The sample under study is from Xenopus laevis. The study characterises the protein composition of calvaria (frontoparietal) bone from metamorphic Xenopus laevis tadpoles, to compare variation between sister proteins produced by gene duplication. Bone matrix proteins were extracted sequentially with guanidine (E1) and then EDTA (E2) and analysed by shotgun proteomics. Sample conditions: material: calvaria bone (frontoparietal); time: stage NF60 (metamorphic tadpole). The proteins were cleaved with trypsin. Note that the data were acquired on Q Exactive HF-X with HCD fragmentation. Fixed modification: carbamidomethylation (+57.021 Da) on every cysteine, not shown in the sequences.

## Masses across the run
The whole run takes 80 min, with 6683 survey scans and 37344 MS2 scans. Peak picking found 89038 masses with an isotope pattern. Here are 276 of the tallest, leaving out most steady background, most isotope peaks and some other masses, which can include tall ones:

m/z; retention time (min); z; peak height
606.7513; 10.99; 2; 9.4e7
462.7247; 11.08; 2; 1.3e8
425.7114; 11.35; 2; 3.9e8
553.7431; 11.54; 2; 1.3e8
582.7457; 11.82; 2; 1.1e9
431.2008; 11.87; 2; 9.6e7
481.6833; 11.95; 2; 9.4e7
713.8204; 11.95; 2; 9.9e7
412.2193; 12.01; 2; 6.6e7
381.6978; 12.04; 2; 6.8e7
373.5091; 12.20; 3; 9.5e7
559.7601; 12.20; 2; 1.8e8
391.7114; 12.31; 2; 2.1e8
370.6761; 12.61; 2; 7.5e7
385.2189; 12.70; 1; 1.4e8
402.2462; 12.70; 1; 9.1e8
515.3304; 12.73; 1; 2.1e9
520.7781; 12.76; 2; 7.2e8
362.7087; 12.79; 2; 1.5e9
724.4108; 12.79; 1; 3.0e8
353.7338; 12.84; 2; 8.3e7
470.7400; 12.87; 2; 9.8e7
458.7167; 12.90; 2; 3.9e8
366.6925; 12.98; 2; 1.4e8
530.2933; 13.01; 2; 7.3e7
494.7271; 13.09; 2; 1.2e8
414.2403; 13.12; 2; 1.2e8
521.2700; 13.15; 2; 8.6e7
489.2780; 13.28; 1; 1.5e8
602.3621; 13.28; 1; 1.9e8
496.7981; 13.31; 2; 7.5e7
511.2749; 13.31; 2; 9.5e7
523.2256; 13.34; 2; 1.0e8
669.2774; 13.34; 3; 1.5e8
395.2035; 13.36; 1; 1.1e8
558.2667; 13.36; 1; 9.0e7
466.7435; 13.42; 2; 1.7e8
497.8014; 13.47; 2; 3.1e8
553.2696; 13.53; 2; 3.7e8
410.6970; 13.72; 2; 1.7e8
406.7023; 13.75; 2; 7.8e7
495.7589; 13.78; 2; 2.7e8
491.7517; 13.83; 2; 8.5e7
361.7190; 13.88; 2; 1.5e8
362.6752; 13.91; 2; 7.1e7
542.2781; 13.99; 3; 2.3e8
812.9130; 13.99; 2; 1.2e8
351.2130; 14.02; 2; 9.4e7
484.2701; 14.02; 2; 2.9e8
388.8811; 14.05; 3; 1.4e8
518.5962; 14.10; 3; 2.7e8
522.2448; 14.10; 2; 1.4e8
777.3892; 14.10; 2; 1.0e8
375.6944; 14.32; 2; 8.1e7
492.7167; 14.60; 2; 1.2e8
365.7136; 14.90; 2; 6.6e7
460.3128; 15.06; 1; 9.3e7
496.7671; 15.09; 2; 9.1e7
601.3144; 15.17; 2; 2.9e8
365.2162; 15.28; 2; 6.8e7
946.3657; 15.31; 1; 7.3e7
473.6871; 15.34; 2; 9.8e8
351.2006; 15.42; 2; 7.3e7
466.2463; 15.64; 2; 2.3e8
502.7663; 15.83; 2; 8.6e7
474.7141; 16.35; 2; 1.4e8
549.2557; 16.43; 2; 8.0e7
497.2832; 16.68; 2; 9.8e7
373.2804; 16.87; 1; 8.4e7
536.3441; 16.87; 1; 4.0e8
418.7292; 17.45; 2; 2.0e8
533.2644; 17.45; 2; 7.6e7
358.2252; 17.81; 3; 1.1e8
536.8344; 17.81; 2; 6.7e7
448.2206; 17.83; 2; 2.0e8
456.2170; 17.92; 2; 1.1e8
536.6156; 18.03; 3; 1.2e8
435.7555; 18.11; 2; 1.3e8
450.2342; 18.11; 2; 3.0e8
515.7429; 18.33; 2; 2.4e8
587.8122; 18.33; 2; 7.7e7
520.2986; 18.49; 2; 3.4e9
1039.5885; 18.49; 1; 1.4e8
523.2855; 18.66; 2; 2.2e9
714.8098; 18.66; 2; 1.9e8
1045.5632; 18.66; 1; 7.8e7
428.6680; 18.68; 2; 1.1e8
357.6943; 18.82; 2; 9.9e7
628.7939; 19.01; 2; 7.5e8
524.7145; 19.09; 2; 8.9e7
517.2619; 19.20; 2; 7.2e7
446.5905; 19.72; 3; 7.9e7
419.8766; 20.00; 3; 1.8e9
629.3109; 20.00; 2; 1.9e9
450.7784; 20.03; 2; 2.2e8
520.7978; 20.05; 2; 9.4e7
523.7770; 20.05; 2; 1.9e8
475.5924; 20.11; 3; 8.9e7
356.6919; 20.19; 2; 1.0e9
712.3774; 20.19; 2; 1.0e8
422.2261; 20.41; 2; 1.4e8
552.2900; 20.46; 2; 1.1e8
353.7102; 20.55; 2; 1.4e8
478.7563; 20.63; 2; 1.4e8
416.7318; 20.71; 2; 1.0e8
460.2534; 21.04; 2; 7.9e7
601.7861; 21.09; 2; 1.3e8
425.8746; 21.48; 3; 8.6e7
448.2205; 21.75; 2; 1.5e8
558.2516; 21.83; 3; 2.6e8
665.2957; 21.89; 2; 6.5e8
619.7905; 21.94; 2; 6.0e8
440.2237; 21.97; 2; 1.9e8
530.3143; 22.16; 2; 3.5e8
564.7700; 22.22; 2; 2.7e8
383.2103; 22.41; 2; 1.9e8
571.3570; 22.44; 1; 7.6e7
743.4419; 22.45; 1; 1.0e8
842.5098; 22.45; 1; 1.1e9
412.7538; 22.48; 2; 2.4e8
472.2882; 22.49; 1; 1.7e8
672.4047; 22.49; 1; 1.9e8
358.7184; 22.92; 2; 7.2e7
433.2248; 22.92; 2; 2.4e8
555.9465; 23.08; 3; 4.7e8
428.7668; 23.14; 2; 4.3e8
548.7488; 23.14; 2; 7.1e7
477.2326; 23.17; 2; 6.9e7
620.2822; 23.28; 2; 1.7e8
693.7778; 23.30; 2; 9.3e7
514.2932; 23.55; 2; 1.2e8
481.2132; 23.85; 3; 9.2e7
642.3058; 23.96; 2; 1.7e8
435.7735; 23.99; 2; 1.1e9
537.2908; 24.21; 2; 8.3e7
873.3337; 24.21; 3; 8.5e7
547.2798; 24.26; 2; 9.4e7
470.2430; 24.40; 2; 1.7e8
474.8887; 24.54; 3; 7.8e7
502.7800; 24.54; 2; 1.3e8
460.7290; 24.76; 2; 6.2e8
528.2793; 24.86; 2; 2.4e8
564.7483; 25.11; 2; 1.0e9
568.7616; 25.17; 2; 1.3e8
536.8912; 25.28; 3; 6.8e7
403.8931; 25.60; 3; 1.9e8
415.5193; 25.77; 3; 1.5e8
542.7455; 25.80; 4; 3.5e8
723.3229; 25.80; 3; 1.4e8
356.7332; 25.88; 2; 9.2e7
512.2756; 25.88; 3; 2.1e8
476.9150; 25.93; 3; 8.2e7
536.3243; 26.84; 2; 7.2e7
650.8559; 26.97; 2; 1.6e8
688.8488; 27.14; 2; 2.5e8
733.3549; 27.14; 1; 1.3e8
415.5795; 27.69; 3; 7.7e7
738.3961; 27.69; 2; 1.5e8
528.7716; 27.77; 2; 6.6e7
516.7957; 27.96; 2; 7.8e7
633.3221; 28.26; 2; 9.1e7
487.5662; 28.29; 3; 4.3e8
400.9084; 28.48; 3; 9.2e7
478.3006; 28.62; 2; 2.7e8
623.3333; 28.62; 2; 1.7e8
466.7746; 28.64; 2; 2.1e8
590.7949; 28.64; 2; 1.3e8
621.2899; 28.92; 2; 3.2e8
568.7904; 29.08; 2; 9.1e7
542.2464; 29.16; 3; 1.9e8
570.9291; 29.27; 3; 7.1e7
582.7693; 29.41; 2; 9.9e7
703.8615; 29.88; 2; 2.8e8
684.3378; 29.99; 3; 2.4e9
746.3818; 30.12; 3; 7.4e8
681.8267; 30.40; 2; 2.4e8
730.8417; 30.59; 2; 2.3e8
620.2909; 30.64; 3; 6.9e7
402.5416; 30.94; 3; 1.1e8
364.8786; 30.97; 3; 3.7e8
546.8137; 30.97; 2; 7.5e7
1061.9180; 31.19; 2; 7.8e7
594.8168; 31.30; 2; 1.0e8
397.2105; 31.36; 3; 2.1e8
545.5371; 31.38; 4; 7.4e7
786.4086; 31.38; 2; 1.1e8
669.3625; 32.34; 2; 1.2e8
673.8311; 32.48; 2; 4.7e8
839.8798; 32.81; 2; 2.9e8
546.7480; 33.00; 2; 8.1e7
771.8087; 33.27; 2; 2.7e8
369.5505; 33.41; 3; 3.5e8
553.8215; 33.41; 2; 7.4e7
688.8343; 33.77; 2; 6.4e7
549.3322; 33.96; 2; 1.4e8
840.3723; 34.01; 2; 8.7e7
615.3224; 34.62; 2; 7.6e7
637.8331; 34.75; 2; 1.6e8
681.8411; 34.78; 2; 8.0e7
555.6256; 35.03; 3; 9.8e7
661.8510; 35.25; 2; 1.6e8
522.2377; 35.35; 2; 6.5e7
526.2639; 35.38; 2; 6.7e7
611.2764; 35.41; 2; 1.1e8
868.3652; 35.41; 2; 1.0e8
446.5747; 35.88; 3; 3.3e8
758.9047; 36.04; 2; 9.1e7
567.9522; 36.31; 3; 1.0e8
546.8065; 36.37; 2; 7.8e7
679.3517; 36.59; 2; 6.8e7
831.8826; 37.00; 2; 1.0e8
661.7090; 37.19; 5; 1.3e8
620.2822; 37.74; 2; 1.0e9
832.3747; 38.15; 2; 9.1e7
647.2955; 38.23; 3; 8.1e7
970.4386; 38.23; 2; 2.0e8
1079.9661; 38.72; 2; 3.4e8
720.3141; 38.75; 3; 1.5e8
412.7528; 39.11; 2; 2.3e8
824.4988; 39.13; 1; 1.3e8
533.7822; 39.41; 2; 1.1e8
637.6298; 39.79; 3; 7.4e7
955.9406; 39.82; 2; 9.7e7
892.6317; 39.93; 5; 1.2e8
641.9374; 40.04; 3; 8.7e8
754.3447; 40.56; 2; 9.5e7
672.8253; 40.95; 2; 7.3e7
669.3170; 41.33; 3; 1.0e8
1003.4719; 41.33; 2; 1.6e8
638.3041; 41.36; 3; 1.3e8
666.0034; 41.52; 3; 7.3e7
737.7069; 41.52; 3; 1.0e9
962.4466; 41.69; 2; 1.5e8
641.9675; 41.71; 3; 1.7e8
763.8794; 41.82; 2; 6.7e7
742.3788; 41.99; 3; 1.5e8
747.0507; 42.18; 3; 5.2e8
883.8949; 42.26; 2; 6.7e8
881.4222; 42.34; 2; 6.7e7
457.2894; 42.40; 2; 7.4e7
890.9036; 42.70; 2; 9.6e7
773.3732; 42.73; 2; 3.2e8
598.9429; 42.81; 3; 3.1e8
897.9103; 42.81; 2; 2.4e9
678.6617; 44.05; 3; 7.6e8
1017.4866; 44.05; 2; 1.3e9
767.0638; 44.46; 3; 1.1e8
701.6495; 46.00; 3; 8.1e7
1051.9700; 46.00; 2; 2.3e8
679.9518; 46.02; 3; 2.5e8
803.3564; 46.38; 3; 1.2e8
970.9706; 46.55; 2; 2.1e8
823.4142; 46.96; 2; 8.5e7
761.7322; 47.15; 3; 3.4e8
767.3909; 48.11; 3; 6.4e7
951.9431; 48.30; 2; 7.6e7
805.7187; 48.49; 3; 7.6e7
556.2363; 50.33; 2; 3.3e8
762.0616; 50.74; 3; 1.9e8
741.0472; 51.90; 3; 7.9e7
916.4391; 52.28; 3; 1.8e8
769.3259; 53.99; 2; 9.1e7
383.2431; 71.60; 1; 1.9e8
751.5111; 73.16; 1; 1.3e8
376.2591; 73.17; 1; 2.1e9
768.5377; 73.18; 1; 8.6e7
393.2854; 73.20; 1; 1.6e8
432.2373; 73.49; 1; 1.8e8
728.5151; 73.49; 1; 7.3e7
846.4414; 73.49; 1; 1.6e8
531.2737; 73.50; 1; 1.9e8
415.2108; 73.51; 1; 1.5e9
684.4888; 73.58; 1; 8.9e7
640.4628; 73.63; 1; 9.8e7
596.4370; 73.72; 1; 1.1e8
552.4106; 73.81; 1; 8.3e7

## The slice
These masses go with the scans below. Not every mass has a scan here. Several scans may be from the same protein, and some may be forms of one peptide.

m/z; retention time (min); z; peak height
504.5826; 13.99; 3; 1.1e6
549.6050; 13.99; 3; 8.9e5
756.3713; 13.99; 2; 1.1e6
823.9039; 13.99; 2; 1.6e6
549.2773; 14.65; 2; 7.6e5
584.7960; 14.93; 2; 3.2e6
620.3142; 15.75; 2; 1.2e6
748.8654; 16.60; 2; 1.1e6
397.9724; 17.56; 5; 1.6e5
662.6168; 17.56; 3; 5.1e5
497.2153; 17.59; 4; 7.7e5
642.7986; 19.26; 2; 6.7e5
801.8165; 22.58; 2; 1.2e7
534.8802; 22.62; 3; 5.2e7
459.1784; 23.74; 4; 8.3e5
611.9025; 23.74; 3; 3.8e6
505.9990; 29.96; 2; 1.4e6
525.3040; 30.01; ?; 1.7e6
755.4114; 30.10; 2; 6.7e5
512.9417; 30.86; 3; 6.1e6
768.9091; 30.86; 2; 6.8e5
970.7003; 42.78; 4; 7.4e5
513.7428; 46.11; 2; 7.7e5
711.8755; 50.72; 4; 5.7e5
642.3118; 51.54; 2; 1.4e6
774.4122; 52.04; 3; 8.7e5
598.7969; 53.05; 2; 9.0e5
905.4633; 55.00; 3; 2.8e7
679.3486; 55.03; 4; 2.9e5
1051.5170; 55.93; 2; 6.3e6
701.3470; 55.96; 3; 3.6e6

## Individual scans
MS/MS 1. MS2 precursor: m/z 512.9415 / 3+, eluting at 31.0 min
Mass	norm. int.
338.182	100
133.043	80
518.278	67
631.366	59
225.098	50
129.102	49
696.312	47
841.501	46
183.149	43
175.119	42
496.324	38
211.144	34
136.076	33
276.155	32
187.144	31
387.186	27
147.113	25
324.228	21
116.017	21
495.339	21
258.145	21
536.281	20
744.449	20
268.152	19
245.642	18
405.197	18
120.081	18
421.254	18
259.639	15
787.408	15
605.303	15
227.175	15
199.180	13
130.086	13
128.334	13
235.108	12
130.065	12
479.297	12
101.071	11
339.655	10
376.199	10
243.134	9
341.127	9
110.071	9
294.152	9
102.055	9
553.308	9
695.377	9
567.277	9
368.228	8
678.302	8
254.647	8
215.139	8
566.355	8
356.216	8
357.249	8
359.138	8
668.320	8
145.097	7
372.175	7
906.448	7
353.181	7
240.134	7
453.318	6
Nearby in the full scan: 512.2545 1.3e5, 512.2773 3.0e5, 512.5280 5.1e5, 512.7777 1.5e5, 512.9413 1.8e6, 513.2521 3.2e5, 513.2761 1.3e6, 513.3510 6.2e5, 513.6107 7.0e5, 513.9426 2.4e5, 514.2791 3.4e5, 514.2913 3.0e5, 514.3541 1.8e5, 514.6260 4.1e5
Sequence: SHLPTCPLIIEEK
Certainty: very high, 99%
Marked peaks: 147.113 y1, 276.155 y2, 405.197 y3, 518.278 y4, 631.366 y5, 744.449 y6, 841.501 y7, 421.254 y7++, 225.098 b2, 338.182 b3, 536.281 b5, 696.312 b6, 906.448 b8, 129.102 y1-H2O, 130.086 y1-NH3, 258.145 y2-H2O, 387.186 y3-H2O, 259.639 b5-H2O++, 678.302 b6-H2O, 339.655 b6-H2O++, 668.320 a6, 183.149 internal LP-CO, 199.180 internal LI-CO, 211.144 internal LP, 215.139 internal IE-CO, 227.175 internal LI, 243.134 internal IE, 324.228 internal PLI, 341.127 internal PTC-H2O, 356.216 internal IIE, 359.138 internal PTC, 372.175 internal IEE, 566.355 internal PLIIE, 102.055 immonium E, 110.071 immonium H, 133.043 immonium C(cam)

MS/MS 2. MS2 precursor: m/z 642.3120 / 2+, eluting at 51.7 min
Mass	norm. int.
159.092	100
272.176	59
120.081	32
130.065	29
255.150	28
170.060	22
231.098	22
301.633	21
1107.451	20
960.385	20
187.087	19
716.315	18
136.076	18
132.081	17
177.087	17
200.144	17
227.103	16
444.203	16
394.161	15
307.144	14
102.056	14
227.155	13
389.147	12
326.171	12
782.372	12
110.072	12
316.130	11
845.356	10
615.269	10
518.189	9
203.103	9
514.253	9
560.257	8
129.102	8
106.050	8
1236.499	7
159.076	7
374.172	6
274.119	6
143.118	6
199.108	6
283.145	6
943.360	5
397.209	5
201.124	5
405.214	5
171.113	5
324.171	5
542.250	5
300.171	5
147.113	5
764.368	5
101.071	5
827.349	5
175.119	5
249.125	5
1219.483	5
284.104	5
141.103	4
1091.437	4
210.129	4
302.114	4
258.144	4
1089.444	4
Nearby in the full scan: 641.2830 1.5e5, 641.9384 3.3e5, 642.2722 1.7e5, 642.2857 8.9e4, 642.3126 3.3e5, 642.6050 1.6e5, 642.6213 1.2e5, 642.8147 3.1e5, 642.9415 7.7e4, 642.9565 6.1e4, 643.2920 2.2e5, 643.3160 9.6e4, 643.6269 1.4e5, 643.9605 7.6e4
Sequence: TEYIQFPEVAS
Certainty: moderate, 80%
Could also be: other (very low, 20%)
Marked peaks: 106.050 y1, 177.087 y2, 231.098 b2, 394.161 b3, 782.372 b6, 159.076 y2-H2O, 258.144 y3-H2O, 764.368 b6-H2O, 203.103 a2, 101.071 immonium Q, 102.056 immonium E, 120.081 immonium F, 136.076 immonium Y

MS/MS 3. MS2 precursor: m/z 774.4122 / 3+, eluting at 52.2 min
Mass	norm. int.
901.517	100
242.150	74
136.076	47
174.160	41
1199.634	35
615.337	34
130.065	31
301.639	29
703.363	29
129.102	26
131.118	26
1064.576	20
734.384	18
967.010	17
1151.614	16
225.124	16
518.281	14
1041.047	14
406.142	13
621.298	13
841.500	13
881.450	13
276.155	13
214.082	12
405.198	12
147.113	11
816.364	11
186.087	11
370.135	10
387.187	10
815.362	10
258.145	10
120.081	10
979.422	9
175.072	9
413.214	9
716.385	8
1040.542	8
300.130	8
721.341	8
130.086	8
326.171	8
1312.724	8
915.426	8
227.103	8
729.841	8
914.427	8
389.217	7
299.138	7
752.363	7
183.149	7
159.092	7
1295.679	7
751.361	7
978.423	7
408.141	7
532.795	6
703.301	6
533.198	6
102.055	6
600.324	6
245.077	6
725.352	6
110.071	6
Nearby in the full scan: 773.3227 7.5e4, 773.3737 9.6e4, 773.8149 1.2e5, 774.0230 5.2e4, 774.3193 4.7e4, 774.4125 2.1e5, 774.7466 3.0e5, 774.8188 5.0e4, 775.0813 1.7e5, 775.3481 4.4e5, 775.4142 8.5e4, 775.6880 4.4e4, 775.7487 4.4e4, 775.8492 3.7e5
Relative to scan 1, this peptide measures about 784.41 Da heavier. Recurring here: scan 1's y1, y2, y3, y4 and y7.
Sequence: IQFPEVASHLPTCPLIIEEK
Certainty: high, 90%
Marked peaks: 147.113 y1, 276.155 y2, 405.198 y3, 518.281 y4, 841.500 y7, 1199.634 y10, 600.324 y10++, 1312.724 y11, 967.010 y17++, 1040.542 y18++, 242.150 b2, 389.217 b3, 129.102 y1-H2O, 130.086 y1-NH3, 258.145 y2-H2O, 387.187 y3-H2O, 716.385 y12-H2O++, 225.124 b2-NH3, 326.171 internal PEV, 621.298 internal PEVASH, 102.055 immonium E, 110.071 immonium H, 120.081 immonium F, 1041.047 y18++ M+1

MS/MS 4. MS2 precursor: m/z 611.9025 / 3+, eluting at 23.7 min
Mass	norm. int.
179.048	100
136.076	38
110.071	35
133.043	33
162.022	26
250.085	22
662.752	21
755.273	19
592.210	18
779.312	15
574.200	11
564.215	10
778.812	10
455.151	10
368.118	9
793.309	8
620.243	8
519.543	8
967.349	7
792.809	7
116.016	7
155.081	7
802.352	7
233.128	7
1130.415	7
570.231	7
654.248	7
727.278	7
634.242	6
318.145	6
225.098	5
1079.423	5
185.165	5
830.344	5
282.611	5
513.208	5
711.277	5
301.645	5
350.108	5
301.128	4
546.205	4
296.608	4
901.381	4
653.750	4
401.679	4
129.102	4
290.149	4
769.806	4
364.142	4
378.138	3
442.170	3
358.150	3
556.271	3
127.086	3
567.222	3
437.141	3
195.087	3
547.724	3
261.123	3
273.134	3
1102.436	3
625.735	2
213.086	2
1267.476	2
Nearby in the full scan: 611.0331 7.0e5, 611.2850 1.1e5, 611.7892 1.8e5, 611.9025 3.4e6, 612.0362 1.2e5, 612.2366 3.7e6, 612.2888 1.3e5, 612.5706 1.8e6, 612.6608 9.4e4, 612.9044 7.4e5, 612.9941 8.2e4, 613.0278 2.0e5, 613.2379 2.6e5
Sequence: DDHSHYPDYHGPYAC
Certainty: very high, 99%
Marked peaks: 179.048 y1, 250.085 y2, 567.222 y5, 1079.423 y9, 368.118 b3, 455.151 b4, 592.210 b5, 296.608 b5++, 755.273 b6, 378.138 b6++, 967.349 b8, 1130.415 b9, 1267.476 b10, 634.242 b10++, 662.752 b11++, 711.277 b12++, 792.809 b13++, 793.309 y13-H2O++, 350.108 b3-H2O, 437.141 b4-H2O, 574.200 b5-H2O, 653.750 b11-H2O++, 564.215 a5, 727.278 a6, 127.086 internal GP-CO, 155.081 internal GP, 195.087 internal HG, 213.086 internal PD, 225.098 internal HS, 233.128 internal YP-CO, 261.123 internal YP, 273.134 internal HY-CO, 301.128 internal HY, 318.145 internal GPY, 358.150 internal YHG, 513.208 internal HYPD, 570.231 internal PDYHG, 110.071 immonium H, 133.043 immonium C(cam), 136.076 immonium Y

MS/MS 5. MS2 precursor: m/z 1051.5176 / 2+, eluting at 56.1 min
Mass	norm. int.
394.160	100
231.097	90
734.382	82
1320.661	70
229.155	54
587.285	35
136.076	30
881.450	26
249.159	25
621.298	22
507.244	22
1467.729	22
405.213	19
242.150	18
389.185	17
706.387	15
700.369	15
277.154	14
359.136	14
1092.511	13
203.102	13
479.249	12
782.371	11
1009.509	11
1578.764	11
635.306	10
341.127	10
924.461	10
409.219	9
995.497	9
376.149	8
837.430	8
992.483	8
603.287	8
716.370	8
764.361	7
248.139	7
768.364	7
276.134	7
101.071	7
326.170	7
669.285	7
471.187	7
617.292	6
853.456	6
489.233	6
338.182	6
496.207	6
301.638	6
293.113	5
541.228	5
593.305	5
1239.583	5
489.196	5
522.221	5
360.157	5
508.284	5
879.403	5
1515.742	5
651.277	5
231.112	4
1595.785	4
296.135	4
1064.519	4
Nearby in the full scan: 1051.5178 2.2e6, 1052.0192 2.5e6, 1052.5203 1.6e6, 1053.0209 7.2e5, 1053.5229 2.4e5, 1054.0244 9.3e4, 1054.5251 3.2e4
Sequence: TEYIQFPEVASHLPTCPL
Certainty: very high, 99%
Marked peaks: 229.155 y2, 389.185 y3, 587.285 y5, 700.369 y6, 837.430 y7, 924.461 y8, 995.497 y9, 1320.661 y12, 1467.729 y13, 1595.785 y14, 231.097 b2, 394.160 b3, 507.244 b4, 635.306 b5, 782.371 b6, 1515.742 b13, 1578.764 y14-NH3, 992.483 y17-NH3++, 376.149 b3-H2O, 489.233 b4-H2O, 617.292 b5-H2O, 764.361 b6-H2O, 203.102 a2, 479.249 a4, 242.150 internal IQ, 248.139 internal QF-CO, 249.159 internal YI-CO, 276.134 internal QF, 277.154 internal YI, 293.113 internal EY, 296.135 internal ASH, 326.170 internal PEV, 338.182 internal SHL, 341.127 internal PTC-H2O, 359.136 internal PTC, 405.213 internal YIQ, 409.219 internal ASHL, 621.298 internal PEVASH, 101.071 immonium Q, 136.076 immonium Y

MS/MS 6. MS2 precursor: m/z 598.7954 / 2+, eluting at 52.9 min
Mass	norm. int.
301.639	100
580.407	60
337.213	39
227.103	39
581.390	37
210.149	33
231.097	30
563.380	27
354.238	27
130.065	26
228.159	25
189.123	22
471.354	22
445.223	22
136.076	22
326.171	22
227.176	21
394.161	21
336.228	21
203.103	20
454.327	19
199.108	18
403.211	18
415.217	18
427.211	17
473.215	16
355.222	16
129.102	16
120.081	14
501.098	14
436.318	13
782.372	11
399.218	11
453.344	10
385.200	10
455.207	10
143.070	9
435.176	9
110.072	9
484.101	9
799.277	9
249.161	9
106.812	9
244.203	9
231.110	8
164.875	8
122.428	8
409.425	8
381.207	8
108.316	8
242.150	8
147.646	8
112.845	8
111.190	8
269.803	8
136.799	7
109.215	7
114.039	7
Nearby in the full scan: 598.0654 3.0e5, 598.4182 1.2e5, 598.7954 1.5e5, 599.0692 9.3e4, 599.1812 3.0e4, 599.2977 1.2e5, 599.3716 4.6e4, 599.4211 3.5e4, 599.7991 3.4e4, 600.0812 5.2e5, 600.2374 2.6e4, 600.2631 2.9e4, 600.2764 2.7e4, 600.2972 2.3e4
Sequence: TEYIQFPEVA
Certainty: low, 50%
Could also be: other (low, 50%)
Marked peaks: 189.123 y2, 415.217 y4, 231.097 b2, 394.161 b3, 782.372 b6, 203.103 a2, 120.081 immonium F, 136.076 immonium Y

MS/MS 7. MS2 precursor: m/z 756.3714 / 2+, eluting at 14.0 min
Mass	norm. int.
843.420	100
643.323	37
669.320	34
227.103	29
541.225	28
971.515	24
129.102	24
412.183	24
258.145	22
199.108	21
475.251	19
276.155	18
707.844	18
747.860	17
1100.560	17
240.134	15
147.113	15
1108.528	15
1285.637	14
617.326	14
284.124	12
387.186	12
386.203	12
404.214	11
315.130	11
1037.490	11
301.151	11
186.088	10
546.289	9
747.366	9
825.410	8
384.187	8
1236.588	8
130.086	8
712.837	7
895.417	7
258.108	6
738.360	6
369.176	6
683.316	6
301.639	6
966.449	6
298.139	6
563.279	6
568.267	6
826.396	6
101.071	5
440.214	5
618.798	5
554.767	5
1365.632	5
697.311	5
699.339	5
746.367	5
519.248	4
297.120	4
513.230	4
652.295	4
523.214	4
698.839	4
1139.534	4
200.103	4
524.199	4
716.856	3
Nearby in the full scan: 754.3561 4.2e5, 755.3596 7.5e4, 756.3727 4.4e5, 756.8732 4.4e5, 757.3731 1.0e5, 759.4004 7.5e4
Sequence: PEGQEKPEAAAQEK
Certainty: very high, 99%
Marked peaks: 147.113 y1, 276.155 y2, 404.214 y3, 475.251 y4, 546.289 y5, 617.326 y6, 746.367 y7, 843.420 y8, 971.515 y9, 1100.560 y10, 1285.637 y12, 643.323 y12++, 707.844 y13++, 227.103 b2, 284.124 b3, 412.183 b4, 541.225 b5, 669.320 b6, 895.417 b8, 966.449 b9, 1037.490 b10, 519.248 b10++, 1108.528 b11, 554.767 b11++, 1236.588 b12, 618.798 b12++, 1365.632 b13, 683.316 b13++, 129.102 y1-H2O, 130.086 y1-NH3, 258.145 y2-H2O, 386.203 y3-H2O, 387.186 y3-NH3, 825.410 y8-H2O, 826.396 y8-NH3, 698.839 y13-H2O++, 523.214 b5-H2O, 524.199 b5-NH3, 652.295 b6-NH3, 199.108 a2, 384.187 a4, 513.230 a5, 747.366 precursor-H2O++, 747.860 precursor-NH3++, 186.088 internal GQ, 200.103 internal AQ, 258.108 internal QE, 297.120 internal EGQ-H2O, 298.139 internal PEA, 315.130 internal EGQ, 369.176 internal PEAA, 440.214 internal PEAAA, 101.071 immonium Q, 699.339 y13-H2O++ M+1

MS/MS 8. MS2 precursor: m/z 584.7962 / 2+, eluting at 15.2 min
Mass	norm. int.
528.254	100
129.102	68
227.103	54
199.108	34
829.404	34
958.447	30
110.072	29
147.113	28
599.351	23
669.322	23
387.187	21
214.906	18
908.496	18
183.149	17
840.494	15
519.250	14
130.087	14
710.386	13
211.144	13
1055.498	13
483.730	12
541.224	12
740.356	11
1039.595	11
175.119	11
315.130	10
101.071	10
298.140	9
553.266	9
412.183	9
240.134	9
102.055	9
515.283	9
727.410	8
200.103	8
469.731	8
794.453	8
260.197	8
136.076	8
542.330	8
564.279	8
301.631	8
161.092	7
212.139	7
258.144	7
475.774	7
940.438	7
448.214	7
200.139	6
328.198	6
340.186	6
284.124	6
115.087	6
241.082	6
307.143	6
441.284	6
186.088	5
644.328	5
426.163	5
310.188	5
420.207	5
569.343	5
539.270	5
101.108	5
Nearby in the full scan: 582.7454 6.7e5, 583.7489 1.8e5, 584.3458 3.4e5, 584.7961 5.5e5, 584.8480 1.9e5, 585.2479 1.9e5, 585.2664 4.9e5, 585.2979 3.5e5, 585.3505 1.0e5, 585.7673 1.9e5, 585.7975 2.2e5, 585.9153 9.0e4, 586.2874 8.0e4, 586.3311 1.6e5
Sequence: IPEGQEKPEAA
Certainty: very high, 99%
Marked peaks: 161.092 y2, 387.187 y4, 515.283 y5, 258.144 y5++, 644.328 y6, 829.404 y8, 958.447 y9, 1055.498 y10, 528.254 y10++, 211.144 b2, 340.186 b3, 940.438 y9-H2O, 519.250 y10-H2O++, 183.149 a2, 284.124 internal PEG, 298.140 internal PEA, 315.130 internal EGQ, 412.183 internal PEGQ, 541.224 internal PEGQE, 669.322 internal PEGQEK, 101.071 immonium Q, 101.108 immonium K, 102.055 immonium E

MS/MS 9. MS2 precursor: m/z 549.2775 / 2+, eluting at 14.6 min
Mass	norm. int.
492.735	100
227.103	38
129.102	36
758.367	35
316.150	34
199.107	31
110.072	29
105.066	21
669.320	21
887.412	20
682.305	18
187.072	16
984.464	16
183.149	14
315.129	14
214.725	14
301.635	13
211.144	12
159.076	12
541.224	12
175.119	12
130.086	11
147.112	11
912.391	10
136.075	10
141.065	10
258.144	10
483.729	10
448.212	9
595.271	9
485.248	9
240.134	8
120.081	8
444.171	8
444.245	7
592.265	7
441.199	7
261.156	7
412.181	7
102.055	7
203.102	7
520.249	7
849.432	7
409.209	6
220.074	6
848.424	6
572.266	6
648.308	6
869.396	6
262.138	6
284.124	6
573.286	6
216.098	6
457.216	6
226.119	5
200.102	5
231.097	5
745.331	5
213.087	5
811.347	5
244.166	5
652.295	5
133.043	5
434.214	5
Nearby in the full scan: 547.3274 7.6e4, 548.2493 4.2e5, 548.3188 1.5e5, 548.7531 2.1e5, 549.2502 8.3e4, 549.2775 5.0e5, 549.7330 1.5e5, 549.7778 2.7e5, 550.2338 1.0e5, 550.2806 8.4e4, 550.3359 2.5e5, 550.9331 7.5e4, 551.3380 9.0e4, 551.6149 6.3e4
Compared with scan 8, the neutral mass is about 71.04 Da lighter. Shared peaks include scan 8's b2. Shifted by that mass: scan 8's y4 to 316.150 (y3 here), y5 to 444.245 (y4 here), y6 to 573.286 (y5 here), y8 to 758.367 (y7 here), y9 to 887.412 (y8 here).
Sequence: IPEGQEKPEA
Certainty: very high, 99%
Marked peaks: 316.150 y3, 444.245 y4, 573.286 y5, 758.367 y7, 887.412 y8, 984.464 y9, 492.735 y9++, 211.144 b2, 869.396 y8-H2O, 483.729 y9-H2O++, 183.149 a2, 284.124 internal PEG, 315.129 internal EGQ, 412.181 internal PEGQ, 444.171 internal EGQE, 541.224 internal PEGQE, 669.320 internal PEGQEK, 102.055 immonium E

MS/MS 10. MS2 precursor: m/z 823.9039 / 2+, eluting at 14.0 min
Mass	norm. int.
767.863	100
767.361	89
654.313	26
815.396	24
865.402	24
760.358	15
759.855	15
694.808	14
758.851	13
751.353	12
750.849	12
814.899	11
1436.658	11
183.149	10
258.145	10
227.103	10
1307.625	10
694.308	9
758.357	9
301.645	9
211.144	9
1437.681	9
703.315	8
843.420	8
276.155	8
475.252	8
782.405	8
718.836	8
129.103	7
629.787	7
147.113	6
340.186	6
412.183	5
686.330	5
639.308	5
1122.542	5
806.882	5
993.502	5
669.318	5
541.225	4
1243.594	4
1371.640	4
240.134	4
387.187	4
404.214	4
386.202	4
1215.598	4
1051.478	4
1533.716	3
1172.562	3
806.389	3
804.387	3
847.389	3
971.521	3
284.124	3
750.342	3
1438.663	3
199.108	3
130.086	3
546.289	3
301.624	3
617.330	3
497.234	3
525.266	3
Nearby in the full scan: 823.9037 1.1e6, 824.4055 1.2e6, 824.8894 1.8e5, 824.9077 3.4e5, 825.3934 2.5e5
Compared with scan 7, the neutral mass is about 135.07 Da heavier. The two peak together, so the shorter may have broken off the longer in the ion source. The peaks in common include scan 7's y1, y2, y3, y4, y5 and y6. Shifted by that mass, divided by the ion's charge: that scan's b10 to 1172.562 (b11 here), b11 to 1243.594 (b12 here), b12 to 1371.640 (b13 here), b12++ to 686.330 (b13++ here), b13++ to 750.849 (b14++ here).
Sequence: IPEGQEKPEAAAQEK with a sodium ion in place of a proton (+21.982 Da); the site is not settled
Certainty: high, 90%
Marked peaks: 147.113 y1, 276.155 y2, 404.214 y3, 475.252 y4, 546.289 y5, 617.330 y6, 865.402 y8, 993.502 y9, 1122.542 y10, 1307.625 y12, 1436.658 y13, 718.836 y13++, 1533.716 y14, 767.361 y14++, 211.144 b2, 340.186 b3, 525.266 b5, 654.313 b6, 782.405 b7, 1172.562 b11, 1243.594 b12, 1371.640 b13, 686.330 b13++, 750.849 b14++, 129.103 y1-H2O, 130.086 y1-NH3, 258.145 y2-H2O, 386.202 y3-H2O, 387.187 y3-NH3, 750.342 y7-H2O, 847.389 y8-H2O, 758.357 y14-H2O++, 758.851 y14-NH3++, 183.149 a2, 1215.598 a12, 814.899 precursor-H2O++, 815.396 precursor-NH3++, 199.108 internal PE-CO, 227.103 internal PE, 284.124 internal PEG, 412.183 internal PEGQ, 541.225 internal PEGQE, 669.318 internal PEGQEK, 751.353 b14++ M+1, 767.863 y14++ M+1

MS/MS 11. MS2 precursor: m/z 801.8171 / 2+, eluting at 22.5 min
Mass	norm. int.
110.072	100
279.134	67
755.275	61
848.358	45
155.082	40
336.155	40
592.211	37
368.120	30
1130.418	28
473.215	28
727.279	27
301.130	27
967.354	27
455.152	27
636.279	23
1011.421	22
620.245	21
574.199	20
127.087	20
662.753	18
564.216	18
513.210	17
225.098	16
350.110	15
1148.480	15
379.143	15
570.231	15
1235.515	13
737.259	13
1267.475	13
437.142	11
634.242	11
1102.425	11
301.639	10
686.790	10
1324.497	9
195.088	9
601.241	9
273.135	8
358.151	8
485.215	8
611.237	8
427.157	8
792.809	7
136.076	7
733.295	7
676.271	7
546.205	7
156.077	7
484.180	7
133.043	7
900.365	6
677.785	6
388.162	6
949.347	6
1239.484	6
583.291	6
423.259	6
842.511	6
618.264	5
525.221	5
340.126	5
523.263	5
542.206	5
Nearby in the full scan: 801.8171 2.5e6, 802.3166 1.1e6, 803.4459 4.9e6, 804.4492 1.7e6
Against scan 4, the neutral mass is about 231.07 Da lighter. The peaks in common include that scan's b4, b5, b6, b8, b9, b10, b10++ and b11++. Moved by the same mass: that scan's y5 to 336.155 (y3 here), y9 to 848.358 (y7 here).
Sequence: DDHSHYPDYHGPY
Certainty: very high, 99%
Marked peaks: 279.134 y2, 336.155 y3, 473.215 y4, 636.279 y5, 848.358 y7, 1011.421 y8, 1148.480 y9, 1235.515 y10, 618.264 y10++, 686.790 y11++, 368.120 b3, 455.152 b4, 592.211 b5, 755.275 b6, 967.354 b8, 484.180 b8++, 1130.418 b9, 1267.475 b10, 634.242 b10++, 1324.497 b11, 662.753 b11++, 733.295 y6-H2O, 677.785 y11-H2O++, 350.110 b3-H2O, 437.142 b4-H2O, 574.199 b5-H2O, 737.259 b6-H2O, 949.347 b8-H2O, 340.126 a3, 427.157 a4, 564.216 a5, 727.279 a6, 1102.425 a9, 1239.484 a10, 792.809 precursor-H2O++, 127.087 internal GP-CO, 155.082 internal GP, 195.088 internal HG, 225.098 internal HS, 273.135 internal HY-CO, 301.130 internal HY, 358.151 internal YHG, 388.162 internal SHY, 485.215 internal SHYP, 513.210 internal HYPD, 525.221 internal HSHY, 570.231 internal PDYHG, 110.072 immonium H, 136.076 immonium Y

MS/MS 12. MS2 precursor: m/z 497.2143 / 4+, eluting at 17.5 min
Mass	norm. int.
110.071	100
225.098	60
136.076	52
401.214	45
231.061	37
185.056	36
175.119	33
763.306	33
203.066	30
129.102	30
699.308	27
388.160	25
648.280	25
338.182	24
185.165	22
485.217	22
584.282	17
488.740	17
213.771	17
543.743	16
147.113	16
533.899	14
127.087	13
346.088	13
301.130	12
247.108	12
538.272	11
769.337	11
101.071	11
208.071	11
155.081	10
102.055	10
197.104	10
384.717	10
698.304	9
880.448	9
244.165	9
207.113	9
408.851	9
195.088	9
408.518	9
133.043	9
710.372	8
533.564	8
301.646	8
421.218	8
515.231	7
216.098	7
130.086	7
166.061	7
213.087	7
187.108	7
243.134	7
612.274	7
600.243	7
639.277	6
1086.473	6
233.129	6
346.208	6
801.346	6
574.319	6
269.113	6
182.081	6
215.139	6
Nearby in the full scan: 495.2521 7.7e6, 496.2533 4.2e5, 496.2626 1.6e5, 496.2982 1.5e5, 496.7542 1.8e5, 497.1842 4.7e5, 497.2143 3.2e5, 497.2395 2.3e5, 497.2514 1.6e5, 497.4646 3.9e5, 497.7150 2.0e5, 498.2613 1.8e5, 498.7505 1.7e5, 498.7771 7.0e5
Sequence: SHYPDYHGPYACHPER
Certainty: very high, 99%
Marked peaks: 175.119 y1, 401.214 y3, 538.272 y4, 698.304 y5, 769.337 y6, 515.231 y8++, 1086.473 y9, 543.743 y9++, 612.274 y10++, 408.518 y10+++, 533.564 y13+++, 225.098 b2, 388.160 b3, 485.217 b4, 600.243 b5, 763.306 b6, 197.104 a2, 127.087 internal GP-CO, 155.081 internal GP, 195.088 internal HG, 213.087 internal PD, 301.130 internal HY, 102.055 immonium E, 110.071 immonium H, 133.043 immonium C(cam), 136.076 immonium Y, 408.851 y10+++ M+1, 533.899 y13+++ M+1

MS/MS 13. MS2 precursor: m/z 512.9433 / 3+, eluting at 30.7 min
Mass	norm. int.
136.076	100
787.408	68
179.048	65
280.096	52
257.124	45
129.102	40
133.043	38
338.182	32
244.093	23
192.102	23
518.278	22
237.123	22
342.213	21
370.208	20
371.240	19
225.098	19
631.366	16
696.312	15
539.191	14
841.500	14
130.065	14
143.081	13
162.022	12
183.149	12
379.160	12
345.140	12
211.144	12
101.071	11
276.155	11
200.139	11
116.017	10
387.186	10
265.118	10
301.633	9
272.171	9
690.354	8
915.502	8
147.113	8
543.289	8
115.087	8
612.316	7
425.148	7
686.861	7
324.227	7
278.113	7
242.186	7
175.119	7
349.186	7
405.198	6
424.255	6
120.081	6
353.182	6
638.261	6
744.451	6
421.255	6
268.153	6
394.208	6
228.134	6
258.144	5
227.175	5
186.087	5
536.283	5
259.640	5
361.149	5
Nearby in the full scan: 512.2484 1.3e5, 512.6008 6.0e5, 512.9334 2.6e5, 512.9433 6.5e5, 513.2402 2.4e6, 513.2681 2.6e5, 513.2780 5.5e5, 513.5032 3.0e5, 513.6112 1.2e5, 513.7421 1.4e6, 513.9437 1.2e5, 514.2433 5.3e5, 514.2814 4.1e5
Same precursor as scan 1 and at about the same time. The peaks in common include that scan's y1, y2, y3, y4, y5, y6, y7 and y7++.
Sequence: SHLPTCPLIIEEK
Certainty: very high, 99%
Marked peaks: 147.113 y1, 276.155 y2, 405.198 y3, 518.278 y4, 631.366 y5, 744.451 y6, 841.500 y7, 421.255 y7++, 225.098 b2, 338.182 b3, 536.283 b5, 696.312 b6, 129.102 y1-H2O, 258.144 y2-H2O, 387.186 y3-H2O, 133.043 immonium C(cam)

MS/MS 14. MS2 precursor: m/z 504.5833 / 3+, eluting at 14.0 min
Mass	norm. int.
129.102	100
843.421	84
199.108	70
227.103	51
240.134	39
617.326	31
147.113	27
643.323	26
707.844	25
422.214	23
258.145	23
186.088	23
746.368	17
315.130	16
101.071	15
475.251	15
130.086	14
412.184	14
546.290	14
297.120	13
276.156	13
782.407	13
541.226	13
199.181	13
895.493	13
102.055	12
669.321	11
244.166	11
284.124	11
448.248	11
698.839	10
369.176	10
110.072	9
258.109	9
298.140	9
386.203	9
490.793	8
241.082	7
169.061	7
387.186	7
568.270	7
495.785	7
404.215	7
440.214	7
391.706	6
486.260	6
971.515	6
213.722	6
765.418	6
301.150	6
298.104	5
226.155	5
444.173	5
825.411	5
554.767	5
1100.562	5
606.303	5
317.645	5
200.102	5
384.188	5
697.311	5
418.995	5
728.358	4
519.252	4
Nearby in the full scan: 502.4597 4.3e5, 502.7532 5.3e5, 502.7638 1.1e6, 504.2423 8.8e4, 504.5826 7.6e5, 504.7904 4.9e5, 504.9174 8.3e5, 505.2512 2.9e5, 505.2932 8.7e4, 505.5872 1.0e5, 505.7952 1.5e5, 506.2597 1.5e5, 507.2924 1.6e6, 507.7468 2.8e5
Same neutral mass as scan 7, in a different charge state and at about the same time. Recurring here: that scan's y5, y6, y7, y8, y9, y10, y12++ and y13++.
Sequence: PEGQEKPEAAAQEK
Certainty: very high, 99%
Marked peaks: 147.113 y1, 276.156 y2, 404.215 y3, 475.251 y4, 546.290 y5, 617.326 y6, 746.368 y7, 843.421 y8, 422.214 y8++, 971.515 y9, 486.260 y9++, 1100.562 y10, 643.323 y12++, 707.844 y13++, 227.103 b2, 284.124 b3, 412.184 b4, 541.226 b5, 669.321 b6, 519.252 b10++, 554.767 b11++, 129.102 y1-H2O, 130.086 y1-NH3, 258.145 y2-H2O, 386.203 y3-H2O, 387.186 y3-NH3, 728.358 y7-H2O, 825.411 y8-H2O, 606.303 y11-NH3++, 698.839 y13-H2O++, 199.108 a2, 384.188 a4, 186.088 internal GQ, 200.102 internal AQ, 226.155 internal KP, 258.109 internal QE, 297.120 internal EGQ-H2O, 298.140 internal PEA, 315.130 internal EGQ, 369.176 internal PEAA, 440.214 internal PEAAA, 444.173 internal EGQE, 568.270 internal PEAAAQ, 101.071 immonium Q, 102.055 immonium E

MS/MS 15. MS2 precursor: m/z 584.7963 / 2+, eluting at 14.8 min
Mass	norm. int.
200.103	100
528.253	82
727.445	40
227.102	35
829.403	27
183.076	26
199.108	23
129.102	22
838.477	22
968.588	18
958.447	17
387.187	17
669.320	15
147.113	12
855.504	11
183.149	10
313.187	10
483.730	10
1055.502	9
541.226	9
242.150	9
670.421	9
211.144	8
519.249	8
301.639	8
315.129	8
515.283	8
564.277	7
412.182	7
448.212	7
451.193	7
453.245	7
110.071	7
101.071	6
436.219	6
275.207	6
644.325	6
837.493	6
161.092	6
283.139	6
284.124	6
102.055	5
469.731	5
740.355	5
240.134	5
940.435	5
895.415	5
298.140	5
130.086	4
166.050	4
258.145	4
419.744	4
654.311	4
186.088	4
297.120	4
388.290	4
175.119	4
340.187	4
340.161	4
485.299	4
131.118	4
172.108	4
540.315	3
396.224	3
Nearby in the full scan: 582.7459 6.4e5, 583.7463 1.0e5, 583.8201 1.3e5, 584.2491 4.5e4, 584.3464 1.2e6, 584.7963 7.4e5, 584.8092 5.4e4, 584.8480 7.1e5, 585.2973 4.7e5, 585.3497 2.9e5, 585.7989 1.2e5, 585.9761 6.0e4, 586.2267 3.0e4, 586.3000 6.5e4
Same precursor as scan 8 and at about the same time. Recurring here: scan 8's y4, y5, y5++, y6, y8, y9, y10 and y10++.
Sequence: IPEGQEKPEAA
Certainty: very high, 99%
Marked peaks: 161.092 y2, 387.187 y4, 515.283 y5, 258.145 y5++, 644.325 y6, 829.403 y8, 958.447 y9, 1055.502 y10, 528.253 y10++, 211.144 b2, 340.187 b3, 654.311 b6, 940.435 y9-H2O, 519.249 y10-H2O++, 183.149 a2, 284.124 internal PEG, 297.120 internal EGQ-H2O, 298.140 internal PEA, 315.129 internal EGQ, 412.182 internal PEGQ, 541.226 internal PEGQE, 669.320 internal PEGQEK, 101.071 immonium Q, 102.055 immonium E

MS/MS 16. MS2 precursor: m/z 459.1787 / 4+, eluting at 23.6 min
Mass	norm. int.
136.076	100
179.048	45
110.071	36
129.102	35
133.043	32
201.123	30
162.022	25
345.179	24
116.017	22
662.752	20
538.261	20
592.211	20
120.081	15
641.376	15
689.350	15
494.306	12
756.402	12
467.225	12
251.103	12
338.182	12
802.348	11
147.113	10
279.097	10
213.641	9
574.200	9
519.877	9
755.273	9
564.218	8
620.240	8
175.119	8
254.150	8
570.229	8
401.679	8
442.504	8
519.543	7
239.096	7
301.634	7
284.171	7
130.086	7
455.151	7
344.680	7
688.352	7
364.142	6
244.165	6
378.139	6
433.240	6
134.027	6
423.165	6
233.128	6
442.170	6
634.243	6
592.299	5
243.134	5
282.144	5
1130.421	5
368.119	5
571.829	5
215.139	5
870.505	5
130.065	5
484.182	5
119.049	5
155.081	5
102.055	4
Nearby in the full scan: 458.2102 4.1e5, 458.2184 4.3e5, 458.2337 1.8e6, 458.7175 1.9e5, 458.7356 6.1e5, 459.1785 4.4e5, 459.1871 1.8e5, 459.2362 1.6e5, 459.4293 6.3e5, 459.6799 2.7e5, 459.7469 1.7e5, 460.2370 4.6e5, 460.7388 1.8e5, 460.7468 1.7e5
Same neutral mass as scan 4, at another charge and at about the same time. Recurring here: that scan's b4, b5, b6, b6++, b9, b10++, b11++ and y1.
Sequence: DDHSHYPDYHGPYAC
Certainty: very high, 99%
Marked peaks: 179.048 y1, 368.119 b3, 455.151 b4, 592.211 b5, 755.273 b6, 378.139 b6++, 484.182 b8++, 1130.421 b9, 634.243 b10++, 423.165 b10+++, 662.752 b11++, 442.170 b11+++, 574.200 b5-H2O, 564.218 a5, 570.229 internal PDYHG, 110.071 immonium H, 133.043 immonium C(cam), 136.076 immonium Y, 442.504 b11+++ M+1

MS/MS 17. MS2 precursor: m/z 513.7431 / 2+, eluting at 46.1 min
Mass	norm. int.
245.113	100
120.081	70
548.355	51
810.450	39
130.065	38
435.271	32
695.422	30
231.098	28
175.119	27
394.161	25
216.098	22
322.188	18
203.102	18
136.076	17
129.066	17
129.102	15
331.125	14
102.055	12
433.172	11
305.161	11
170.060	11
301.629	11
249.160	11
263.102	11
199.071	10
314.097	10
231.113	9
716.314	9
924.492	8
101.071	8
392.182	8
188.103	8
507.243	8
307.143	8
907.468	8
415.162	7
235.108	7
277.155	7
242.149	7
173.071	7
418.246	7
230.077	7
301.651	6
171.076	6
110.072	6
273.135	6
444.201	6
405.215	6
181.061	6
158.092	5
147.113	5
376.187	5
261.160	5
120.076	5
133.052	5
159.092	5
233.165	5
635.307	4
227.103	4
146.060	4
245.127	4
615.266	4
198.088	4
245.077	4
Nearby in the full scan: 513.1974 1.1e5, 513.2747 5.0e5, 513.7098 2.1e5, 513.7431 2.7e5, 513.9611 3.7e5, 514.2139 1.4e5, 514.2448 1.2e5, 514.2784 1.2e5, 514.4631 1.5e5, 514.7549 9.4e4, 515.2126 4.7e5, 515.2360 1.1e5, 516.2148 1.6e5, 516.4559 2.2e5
Compared with scan 5, the neutral mass is about 1075.55 Da lighter. Recurring here: scan 5's b2, b3, b4 and b5. Shifted by that mass: that scan's y12 to 245.113 (y2 here), y13 to 392.182 (y3 here).
Sequence: TEYIQFPE
Certainty: very high, 98%
Marked peaks: 245.113 y2, 392.182 y3, 231.098 b2, 394.161 b3, 507.243 b4, 635.307 b5, 227.103 y2-H2O, 203.102 a2, 405.215 internal YIQ, 101.071 immonium Q, 102.055 immonium E, 120.081 immonium F, 136.076 immonium Y

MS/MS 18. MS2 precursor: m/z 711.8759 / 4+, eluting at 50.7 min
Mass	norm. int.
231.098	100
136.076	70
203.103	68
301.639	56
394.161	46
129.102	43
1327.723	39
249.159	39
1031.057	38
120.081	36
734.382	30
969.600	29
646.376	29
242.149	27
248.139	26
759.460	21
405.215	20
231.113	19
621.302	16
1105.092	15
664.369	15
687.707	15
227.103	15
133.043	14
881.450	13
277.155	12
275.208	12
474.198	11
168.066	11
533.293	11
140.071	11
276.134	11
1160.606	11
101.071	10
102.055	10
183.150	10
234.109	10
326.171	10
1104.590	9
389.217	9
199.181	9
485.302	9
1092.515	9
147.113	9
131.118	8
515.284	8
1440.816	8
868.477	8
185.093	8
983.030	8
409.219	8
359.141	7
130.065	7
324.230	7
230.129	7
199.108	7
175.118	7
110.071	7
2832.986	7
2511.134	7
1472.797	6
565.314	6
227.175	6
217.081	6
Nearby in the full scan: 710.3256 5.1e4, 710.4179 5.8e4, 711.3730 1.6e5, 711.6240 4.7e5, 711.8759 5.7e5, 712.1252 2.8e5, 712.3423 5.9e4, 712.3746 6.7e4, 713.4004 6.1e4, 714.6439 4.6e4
Sequence: TEYIQFPEVASHLPTCPLIIEEKK isolated at M+2
Certainty: very high, 99%
Marked peaks: 147.113 y1, 275.208 y2, 533.293 y4, 646.376 y5, 759.460 y6, 969.600 y8, 485.302 y8++, 565.314 y9++, 1327.723 y11, 664.369 y11++, 1440.816 y12, 868.477 y15++, 1031.057 y18++, 687.707 y18+++, 1104.590 y19++, 231.098 b2, 394.161 b3, 129.102 y1-H2O, 515.284 y4-H2O, 203.103 a2, 199.108 internal PT, 199.181 internal LI-CO, 227.103 internal PE, 227.175 internal LI, 242.149 internal IQ, 248.139 internal QF-CO, 249.159 internal YI-CO, 276.134 internal QF, 277.155 internal YI, 324.230 internal PLI, 326.171 internal PEV, 359.141 internal PTC, 389.217 internal IQF, 405.215 internal YIQ, 409.219 internal ASHL, 621.302 internal PEVASH, 101.071 immonium Q, 102.055 immonium E, 110.071 immonium H, 120.081 immonium F, 133.043 immonium C(cam), 136.076 immonium Y, 1105.092 y19++ M+1

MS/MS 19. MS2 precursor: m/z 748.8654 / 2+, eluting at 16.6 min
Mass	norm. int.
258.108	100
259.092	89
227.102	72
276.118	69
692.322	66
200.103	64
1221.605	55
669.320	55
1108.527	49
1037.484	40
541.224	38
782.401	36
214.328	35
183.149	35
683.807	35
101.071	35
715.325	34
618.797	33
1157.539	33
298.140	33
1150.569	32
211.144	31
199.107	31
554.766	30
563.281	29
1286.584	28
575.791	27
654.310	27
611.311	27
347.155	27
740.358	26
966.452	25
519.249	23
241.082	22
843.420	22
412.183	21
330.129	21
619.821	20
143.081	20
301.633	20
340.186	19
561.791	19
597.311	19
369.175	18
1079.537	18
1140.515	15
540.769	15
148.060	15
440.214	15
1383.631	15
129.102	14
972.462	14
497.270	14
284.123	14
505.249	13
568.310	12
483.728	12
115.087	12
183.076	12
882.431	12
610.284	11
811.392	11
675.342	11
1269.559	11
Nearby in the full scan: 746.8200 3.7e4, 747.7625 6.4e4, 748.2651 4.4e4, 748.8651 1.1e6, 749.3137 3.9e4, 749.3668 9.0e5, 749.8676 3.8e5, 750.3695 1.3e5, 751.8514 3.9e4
Compared with scan 15, this peptide measures about 328.14 Da heavier. The peaks in common include scan 15's b2, b3 and b6. Shifted by that mass: that scan's y4 to 715.325 (y7 here), y5 to 843.420 (y8 here), y6 to 972.462 (y9 here), y8 to 1157.539 (y11 here), y9 to 1286.584 (y12 here).
Sequence: IPEGQEKPEAAAQE
Certainty: very high, 99%
Marked peaks: 148.060 y1, 276.118 y2, 347.155 y3, 715.325 y7, 843.420 y8, 972.462 y9, 1157.539 y11, 1286.584 y12, 1383.631 y13, 692.322 y13++, 211.144 b2, 340.186 b3, 654.310 b6, 782.401 b7, 1079.537 b10, 1150.569 b11, 575.791 b11++, 1221.605 b12, 611.311 b12++, 675.342 b13++, 258.108 y2-H2O, 259.092 y2-NH3, 330.129 y3-NH3, 1140.515 y11-NH3, 1269.559 y12-NH3, 683.807 y13-NH3++, 183.149 a2, 740.358 precursor-NH3++, 115.087 internal AA-CO, 143.081 internal AA, 199.107 internal PE-CO, 200.103 internal AQ, 227.102 internal PE, 284.123 internal PEG, 298.140 internal PEA, 369.175 internal PEAA, 412.183 internal PEGQ, 440.214 internal PEAAA, 541.224 internal PEGQE, 669.320 internal PEGQEK, 101.071 immonium Q

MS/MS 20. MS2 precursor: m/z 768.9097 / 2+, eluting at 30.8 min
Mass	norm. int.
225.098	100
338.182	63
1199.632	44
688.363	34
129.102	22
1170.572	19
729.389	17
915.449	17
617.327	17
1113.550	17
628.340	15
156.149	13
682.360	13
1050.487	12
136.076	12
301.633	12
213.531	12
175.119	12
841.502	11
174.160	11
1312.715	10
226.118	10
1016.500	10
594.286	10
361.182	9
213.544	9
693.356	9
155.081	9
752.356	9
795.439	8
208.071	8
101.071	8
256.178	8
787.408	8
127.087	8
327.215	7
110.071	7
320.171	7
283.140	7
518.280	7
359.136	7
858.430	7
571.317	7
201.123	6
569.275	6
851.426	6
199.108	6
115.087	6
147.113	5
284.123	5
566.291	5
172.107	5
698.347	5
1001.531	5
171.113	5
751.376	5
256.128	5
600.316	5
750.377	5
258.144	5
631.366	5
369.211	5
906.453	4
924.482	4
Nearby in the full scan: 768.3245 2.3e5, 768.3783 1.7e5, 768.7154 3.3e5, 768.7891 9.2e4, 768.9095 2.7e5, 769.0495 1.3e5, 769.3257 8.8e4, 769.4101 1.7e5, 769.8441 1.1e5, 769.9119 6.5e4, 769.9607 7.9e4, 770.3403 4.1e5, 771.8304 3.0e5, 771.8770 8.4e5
The same neutral mass as scan 1, in a different charge state and at about the same time. Shared peaks include scan 1's b2, b3, b8, y1, y4, y5 and y7.
Sequence: SHLPTCPLIIEEK
Certainty: very high, 99%
Marked peaks: 147.113 y1, 518.280 y4, 631.366 y5, 841.502 y7, 1001.531 y8, 1199.632 y10, 600.316 y10++, 1312.715 y11, 225.098 b2, 338.182 b3, 906.453 b8, 129.102 y1-H2O, 258.144 y2-H2O, 320.171 b3-H2O, 359.136 internal PTC, 569.275 internal PTCPL, 682.360 internal PTCPLI, 110.071 immonium H

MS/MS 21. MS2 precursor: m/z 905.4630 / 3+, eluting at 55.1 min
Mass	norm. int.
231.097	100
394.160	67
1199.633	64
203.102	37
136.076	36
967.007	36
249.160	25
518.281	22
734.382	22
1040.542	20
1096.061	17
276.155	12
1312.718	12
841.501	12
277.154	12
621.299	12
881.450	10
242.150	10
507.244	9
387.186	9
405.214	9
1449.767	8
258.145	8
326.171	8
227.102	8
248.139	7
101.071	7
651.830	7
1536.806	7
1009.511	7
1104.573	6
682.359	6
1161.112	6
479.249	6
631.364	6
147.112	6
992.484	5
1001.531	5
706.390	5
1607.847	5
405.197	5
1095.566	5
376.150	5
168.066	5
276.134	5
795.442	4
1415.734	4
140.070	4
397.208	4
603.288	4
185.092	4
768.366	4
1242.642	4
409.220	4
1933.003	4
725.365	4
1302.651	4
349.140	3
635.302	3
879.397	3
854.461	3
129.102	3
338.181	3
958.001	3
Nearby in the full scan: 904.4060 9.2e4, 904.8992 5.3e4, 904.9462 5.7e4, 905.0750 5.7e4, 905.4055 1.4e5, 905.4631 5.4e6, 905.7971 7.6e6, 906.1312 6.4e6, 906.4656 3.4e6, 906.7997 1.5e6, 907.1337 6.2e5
Against scan 3, this peptide measures about 393.15 Da heavier. Recurring here: that scan's y2, y3, y4, y7, y10, y11, y17++ and y18++. Shifted by that mass: scan 3's b2 to 635.302 (b5 here).
Sequence: TEYIQFPEVASHLPTCPLIIEEK
Certainty: very high, 99%
Marked peaks: 147.112 y1, 276.155 y2, 405.197 y3, 203.102 y3++, 518.281 y4, 631.364 y5, 841.501 y7, 1001.531 y8, 1199.633 y10, 1312.718 y11, 1449.767 y12, 1536.806 y13, 1607.847 y14, 1933.003 y17, 967.007 y17++, 1040.542 y18++, 1104.573 y19++, 1161.112 y20++, 1242.642 y21++, 231.097 b2, 394.160 b3, 507.244 b4, 635.302 b5, 129.102 y1-H2O, 258.145 y2-H2O, 387.186 y3-H2O, 958.001 y17-H2O++, 1095.566 y19-H2O++, 1096.061 y19-NH3++, 376.150 b3-H2O, 479.249 a4, 227.102 internal PE, 242.150 internal IQ, 248.139 internal QF-CO, 249.160 internal YI-CO, 276.134 internal QF, 277.154 internal YI, 326.171 internal PEV, 338.181 internal SHL, 397.208 internal PEVA, 405.214 internal YIQ, 409.220 internal ASHL, 621.299 internal PEVASH, 682.359 internal PTCPLI, 101.071 immonium Q, 136.076 immonium Y

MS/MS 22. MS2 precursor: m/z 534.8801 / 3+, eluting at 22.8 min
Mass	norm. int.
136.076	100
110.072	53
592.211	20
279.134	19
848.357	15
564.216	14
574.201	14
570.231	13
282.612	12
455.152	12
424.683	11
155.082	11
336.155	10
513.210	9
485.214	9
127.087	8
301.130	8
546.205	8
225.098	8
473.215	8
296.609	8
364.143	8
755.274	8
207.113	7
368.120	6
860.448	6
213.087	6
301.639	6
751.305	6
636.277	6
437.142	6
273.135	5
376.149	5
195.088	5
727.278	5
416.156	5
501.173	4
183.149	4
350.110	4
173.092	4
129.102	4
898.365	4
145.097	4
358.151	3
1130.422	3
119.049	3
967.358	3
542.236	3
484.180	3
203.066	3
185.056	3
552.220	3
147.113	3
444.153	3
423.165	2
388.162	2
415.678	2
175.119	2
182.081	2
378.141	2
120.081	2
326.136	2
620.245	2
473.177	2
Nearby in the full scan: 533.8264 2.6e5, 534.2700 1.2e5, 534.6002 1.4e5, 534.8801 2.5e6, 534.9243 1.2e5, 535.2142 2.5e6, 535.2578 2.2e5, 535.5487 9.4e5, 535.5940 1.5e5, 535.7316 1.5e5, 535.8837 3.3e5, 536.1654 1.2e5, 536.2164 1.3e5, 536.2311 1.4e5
The same neutral mass as scan 11, at another charge and at about the same time. Recurring here: scan 11's b8, b8++, b9, y2, y3, y4, y5 and y7.
Sequence: DDHSHYPDYHGPY
Certainty: very high, 99%
Marked peaks: 182.081 y1, 279.134 y2, 336.155 y3, 473.215 y4, 636.277 y5, 751.305 y6, 848.357 y7, 424.683 y7++, 368.120 b3, 455.152 b4, 592.211 b5, 296.609 b5++, 755.274 b6, 378.141 b6++, 967.358 b8, 484.180 b8++, 1130.422 b9, 415.678 y7-H2O++, 350.110 b3-H2O, 437.142 b4-H2O, 574.201 b5-H2O, 203.066 a2, 564.216 a5, 727.278 a6, 127.087 internal GP-CO, 155.082 internal GP, 195.088 internal HG, 213.087 internal PD, 225.098 internal HS, 273.135 internal HY-CO, 301.130 internal HY, 358.151 internal YHG, 376.149 internal YPD, 388.162 internal SHY, 416.156 internal DYH, 473.177 internal DYHG, 485.214 internal SHYP, 513.210 internal HYPD, 570.231 internal PDYHG, 110.072 immonium H, 136.076 immonium Y

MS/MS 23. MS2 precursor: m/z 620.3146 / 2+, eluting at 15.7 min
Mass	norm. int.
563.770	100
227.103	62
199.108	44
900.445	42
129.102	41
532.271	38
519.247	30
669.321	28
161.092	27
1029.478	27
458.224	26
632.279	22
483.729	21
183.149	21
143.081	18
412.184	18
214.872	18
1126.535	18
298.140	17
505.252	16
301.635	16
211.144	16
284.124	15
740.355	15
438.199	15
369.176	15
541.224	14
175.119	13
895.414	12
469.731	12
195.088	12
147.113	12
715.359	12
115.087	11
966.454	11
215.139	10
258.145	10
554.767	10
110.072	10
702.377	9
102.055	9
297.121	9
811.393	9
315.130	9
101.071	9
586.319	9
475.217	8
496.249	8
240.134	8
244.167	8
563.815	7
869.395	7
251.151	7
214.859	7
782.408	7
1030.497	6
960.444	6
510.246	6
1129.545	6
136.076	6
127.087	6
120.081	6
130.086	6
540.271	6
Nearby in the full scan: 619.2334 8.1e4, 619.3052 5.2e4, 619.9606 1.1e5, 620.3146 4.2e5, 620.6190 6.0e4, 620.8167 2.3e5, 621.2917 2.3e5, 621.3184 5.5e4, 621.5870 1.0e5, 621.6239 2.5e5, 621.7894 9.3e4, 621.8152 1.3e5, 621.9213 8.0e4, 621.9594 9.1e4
Compared with scan 15, the neutral mass is about 71.04 Da heavier. Shared peaks include scan 15's b2 and y2. Moved by the same mass: that scan's y4 to 458.224 (y5 here), y5 to 586.319 (y6 here), y6 to 715.359 (y7 here), y8 to 900.445 (y9 here), y9 to 1029.478 (y10 here).
Sequence: IPEGQEKPEAAA
Certainty: very high, 99%
Marked peaks: 161.092 y2, 458.224 y5, 586.319 y6, 715.359 y7, 900.445 y9, 1029.478 y10, 1126.535 y11, 563.770 y11++, 211.144 b2, 782.408 b7, 540.271 b10++, 143.081 y2-H2O, 554.767 y11-H2O++, 183.149 a2, 284.124 internal PEG, 297.121 internal EGQ-H2O, 298.140 internal PEA, 315.130 internal EGQ, 369.176 internal PEAA, 412.184 internal PEGQ, 541.224 internal PEGQE, 669.321 internal PEGQEK, 101.071 immonium Q, 102.055 immonium E

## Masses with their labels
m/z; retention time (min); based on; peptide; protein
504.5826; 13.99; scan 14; PEGQEKPEAAAQEK; hrg.L
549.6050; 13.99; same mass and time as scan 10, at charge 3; IPEGQEKPEAAAQEK with a sodium ion in place of a proton (+21.982 Da) (unlocalised); hrg.L
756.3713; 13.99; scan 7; PEGQEKPEAAAQEK; hrg.L
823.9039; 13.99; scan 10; IPEGQEKPEAAAQEK + a sodium ion in place of a proton (+21.982 Da) (site open); hrg.L
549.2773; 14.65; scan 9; IPEGQEKPEA; hrg.L
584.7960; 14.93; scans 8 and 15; IPEGQEKPEAA; hrg.L
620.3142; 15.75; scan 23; IPEGQEKPEAAA; hrg.L
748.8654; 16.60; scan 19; IPEGQEKPEAAAQE; hrg.L
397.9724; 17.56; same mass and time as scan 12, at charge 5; SHYPDYHGPYACHPER; hrg.L
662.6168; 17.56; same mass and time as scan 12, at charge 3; SHYPDYHGPYACHPER; hrg.L
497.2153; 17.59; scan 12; SHYPDYHGPYACHPER; hrg.L
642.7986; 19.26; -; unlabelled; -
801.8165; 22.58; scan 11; DDHSHYPDYHGPY; hrg.L
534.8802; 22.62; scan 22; DDHSHYPDYHGPY; hrg.L
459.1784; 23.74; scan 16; DDHSHYPDYHGPYAC; hrg.L
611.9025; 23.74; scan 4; DDHSHYPDYHGPYAC; hrg.L
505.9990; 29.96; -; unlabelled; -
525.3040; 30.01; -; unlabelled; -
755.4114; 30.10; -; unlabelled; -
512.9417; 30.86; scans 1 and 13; SHLPTCPLIIEEK; hrg.L
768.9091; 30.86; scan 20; SHLPTCPLIIEEK; hrg.L
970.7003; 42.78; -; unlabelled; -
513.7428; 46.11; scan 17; TEYIQFPE; hrg.L
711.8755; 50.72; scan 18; TEYIQFPEVASHLPTCPLIIEEKK isolated at M+2; hrg.L
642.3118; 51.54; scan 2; TEYIQFPEVAS (uncertain); hrg.L, if the peptide is right
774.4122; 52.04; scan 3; IQFPEVASHLPTCPLIIEEK; hrg.L
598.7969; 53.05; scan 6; TEYIQFPEVA (only a guess); hrg.L, if the peptide is right
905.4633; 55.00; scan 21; TEYIQFPEVASHLPTCPLIIEEK; hrg.L
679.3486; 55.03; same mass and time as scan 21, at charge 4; TEYIQFPEVASHLPTCPLIIEEK; hrg.L
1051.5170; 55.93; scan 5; TEYIQFPEVASHLPTCPL; hrg.L
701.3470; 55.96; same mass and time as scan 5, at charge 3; TEYIQFPEVASHLPTCPL; hrg.L

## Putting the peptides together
- Scans 1, 3, 4, 5, 7, 8, 9, 10, 11, 12, 13, 14, 15, 16, 17, 18, 19, 20, 21, 22 and 23: 15 peptides of Fetuin-B (hrg.L, A0A1L8G9Z5). These scans cover residues 264-282, 286-300 and 421-444 of its 454 residues. Scans 2 and 6 may belong here too.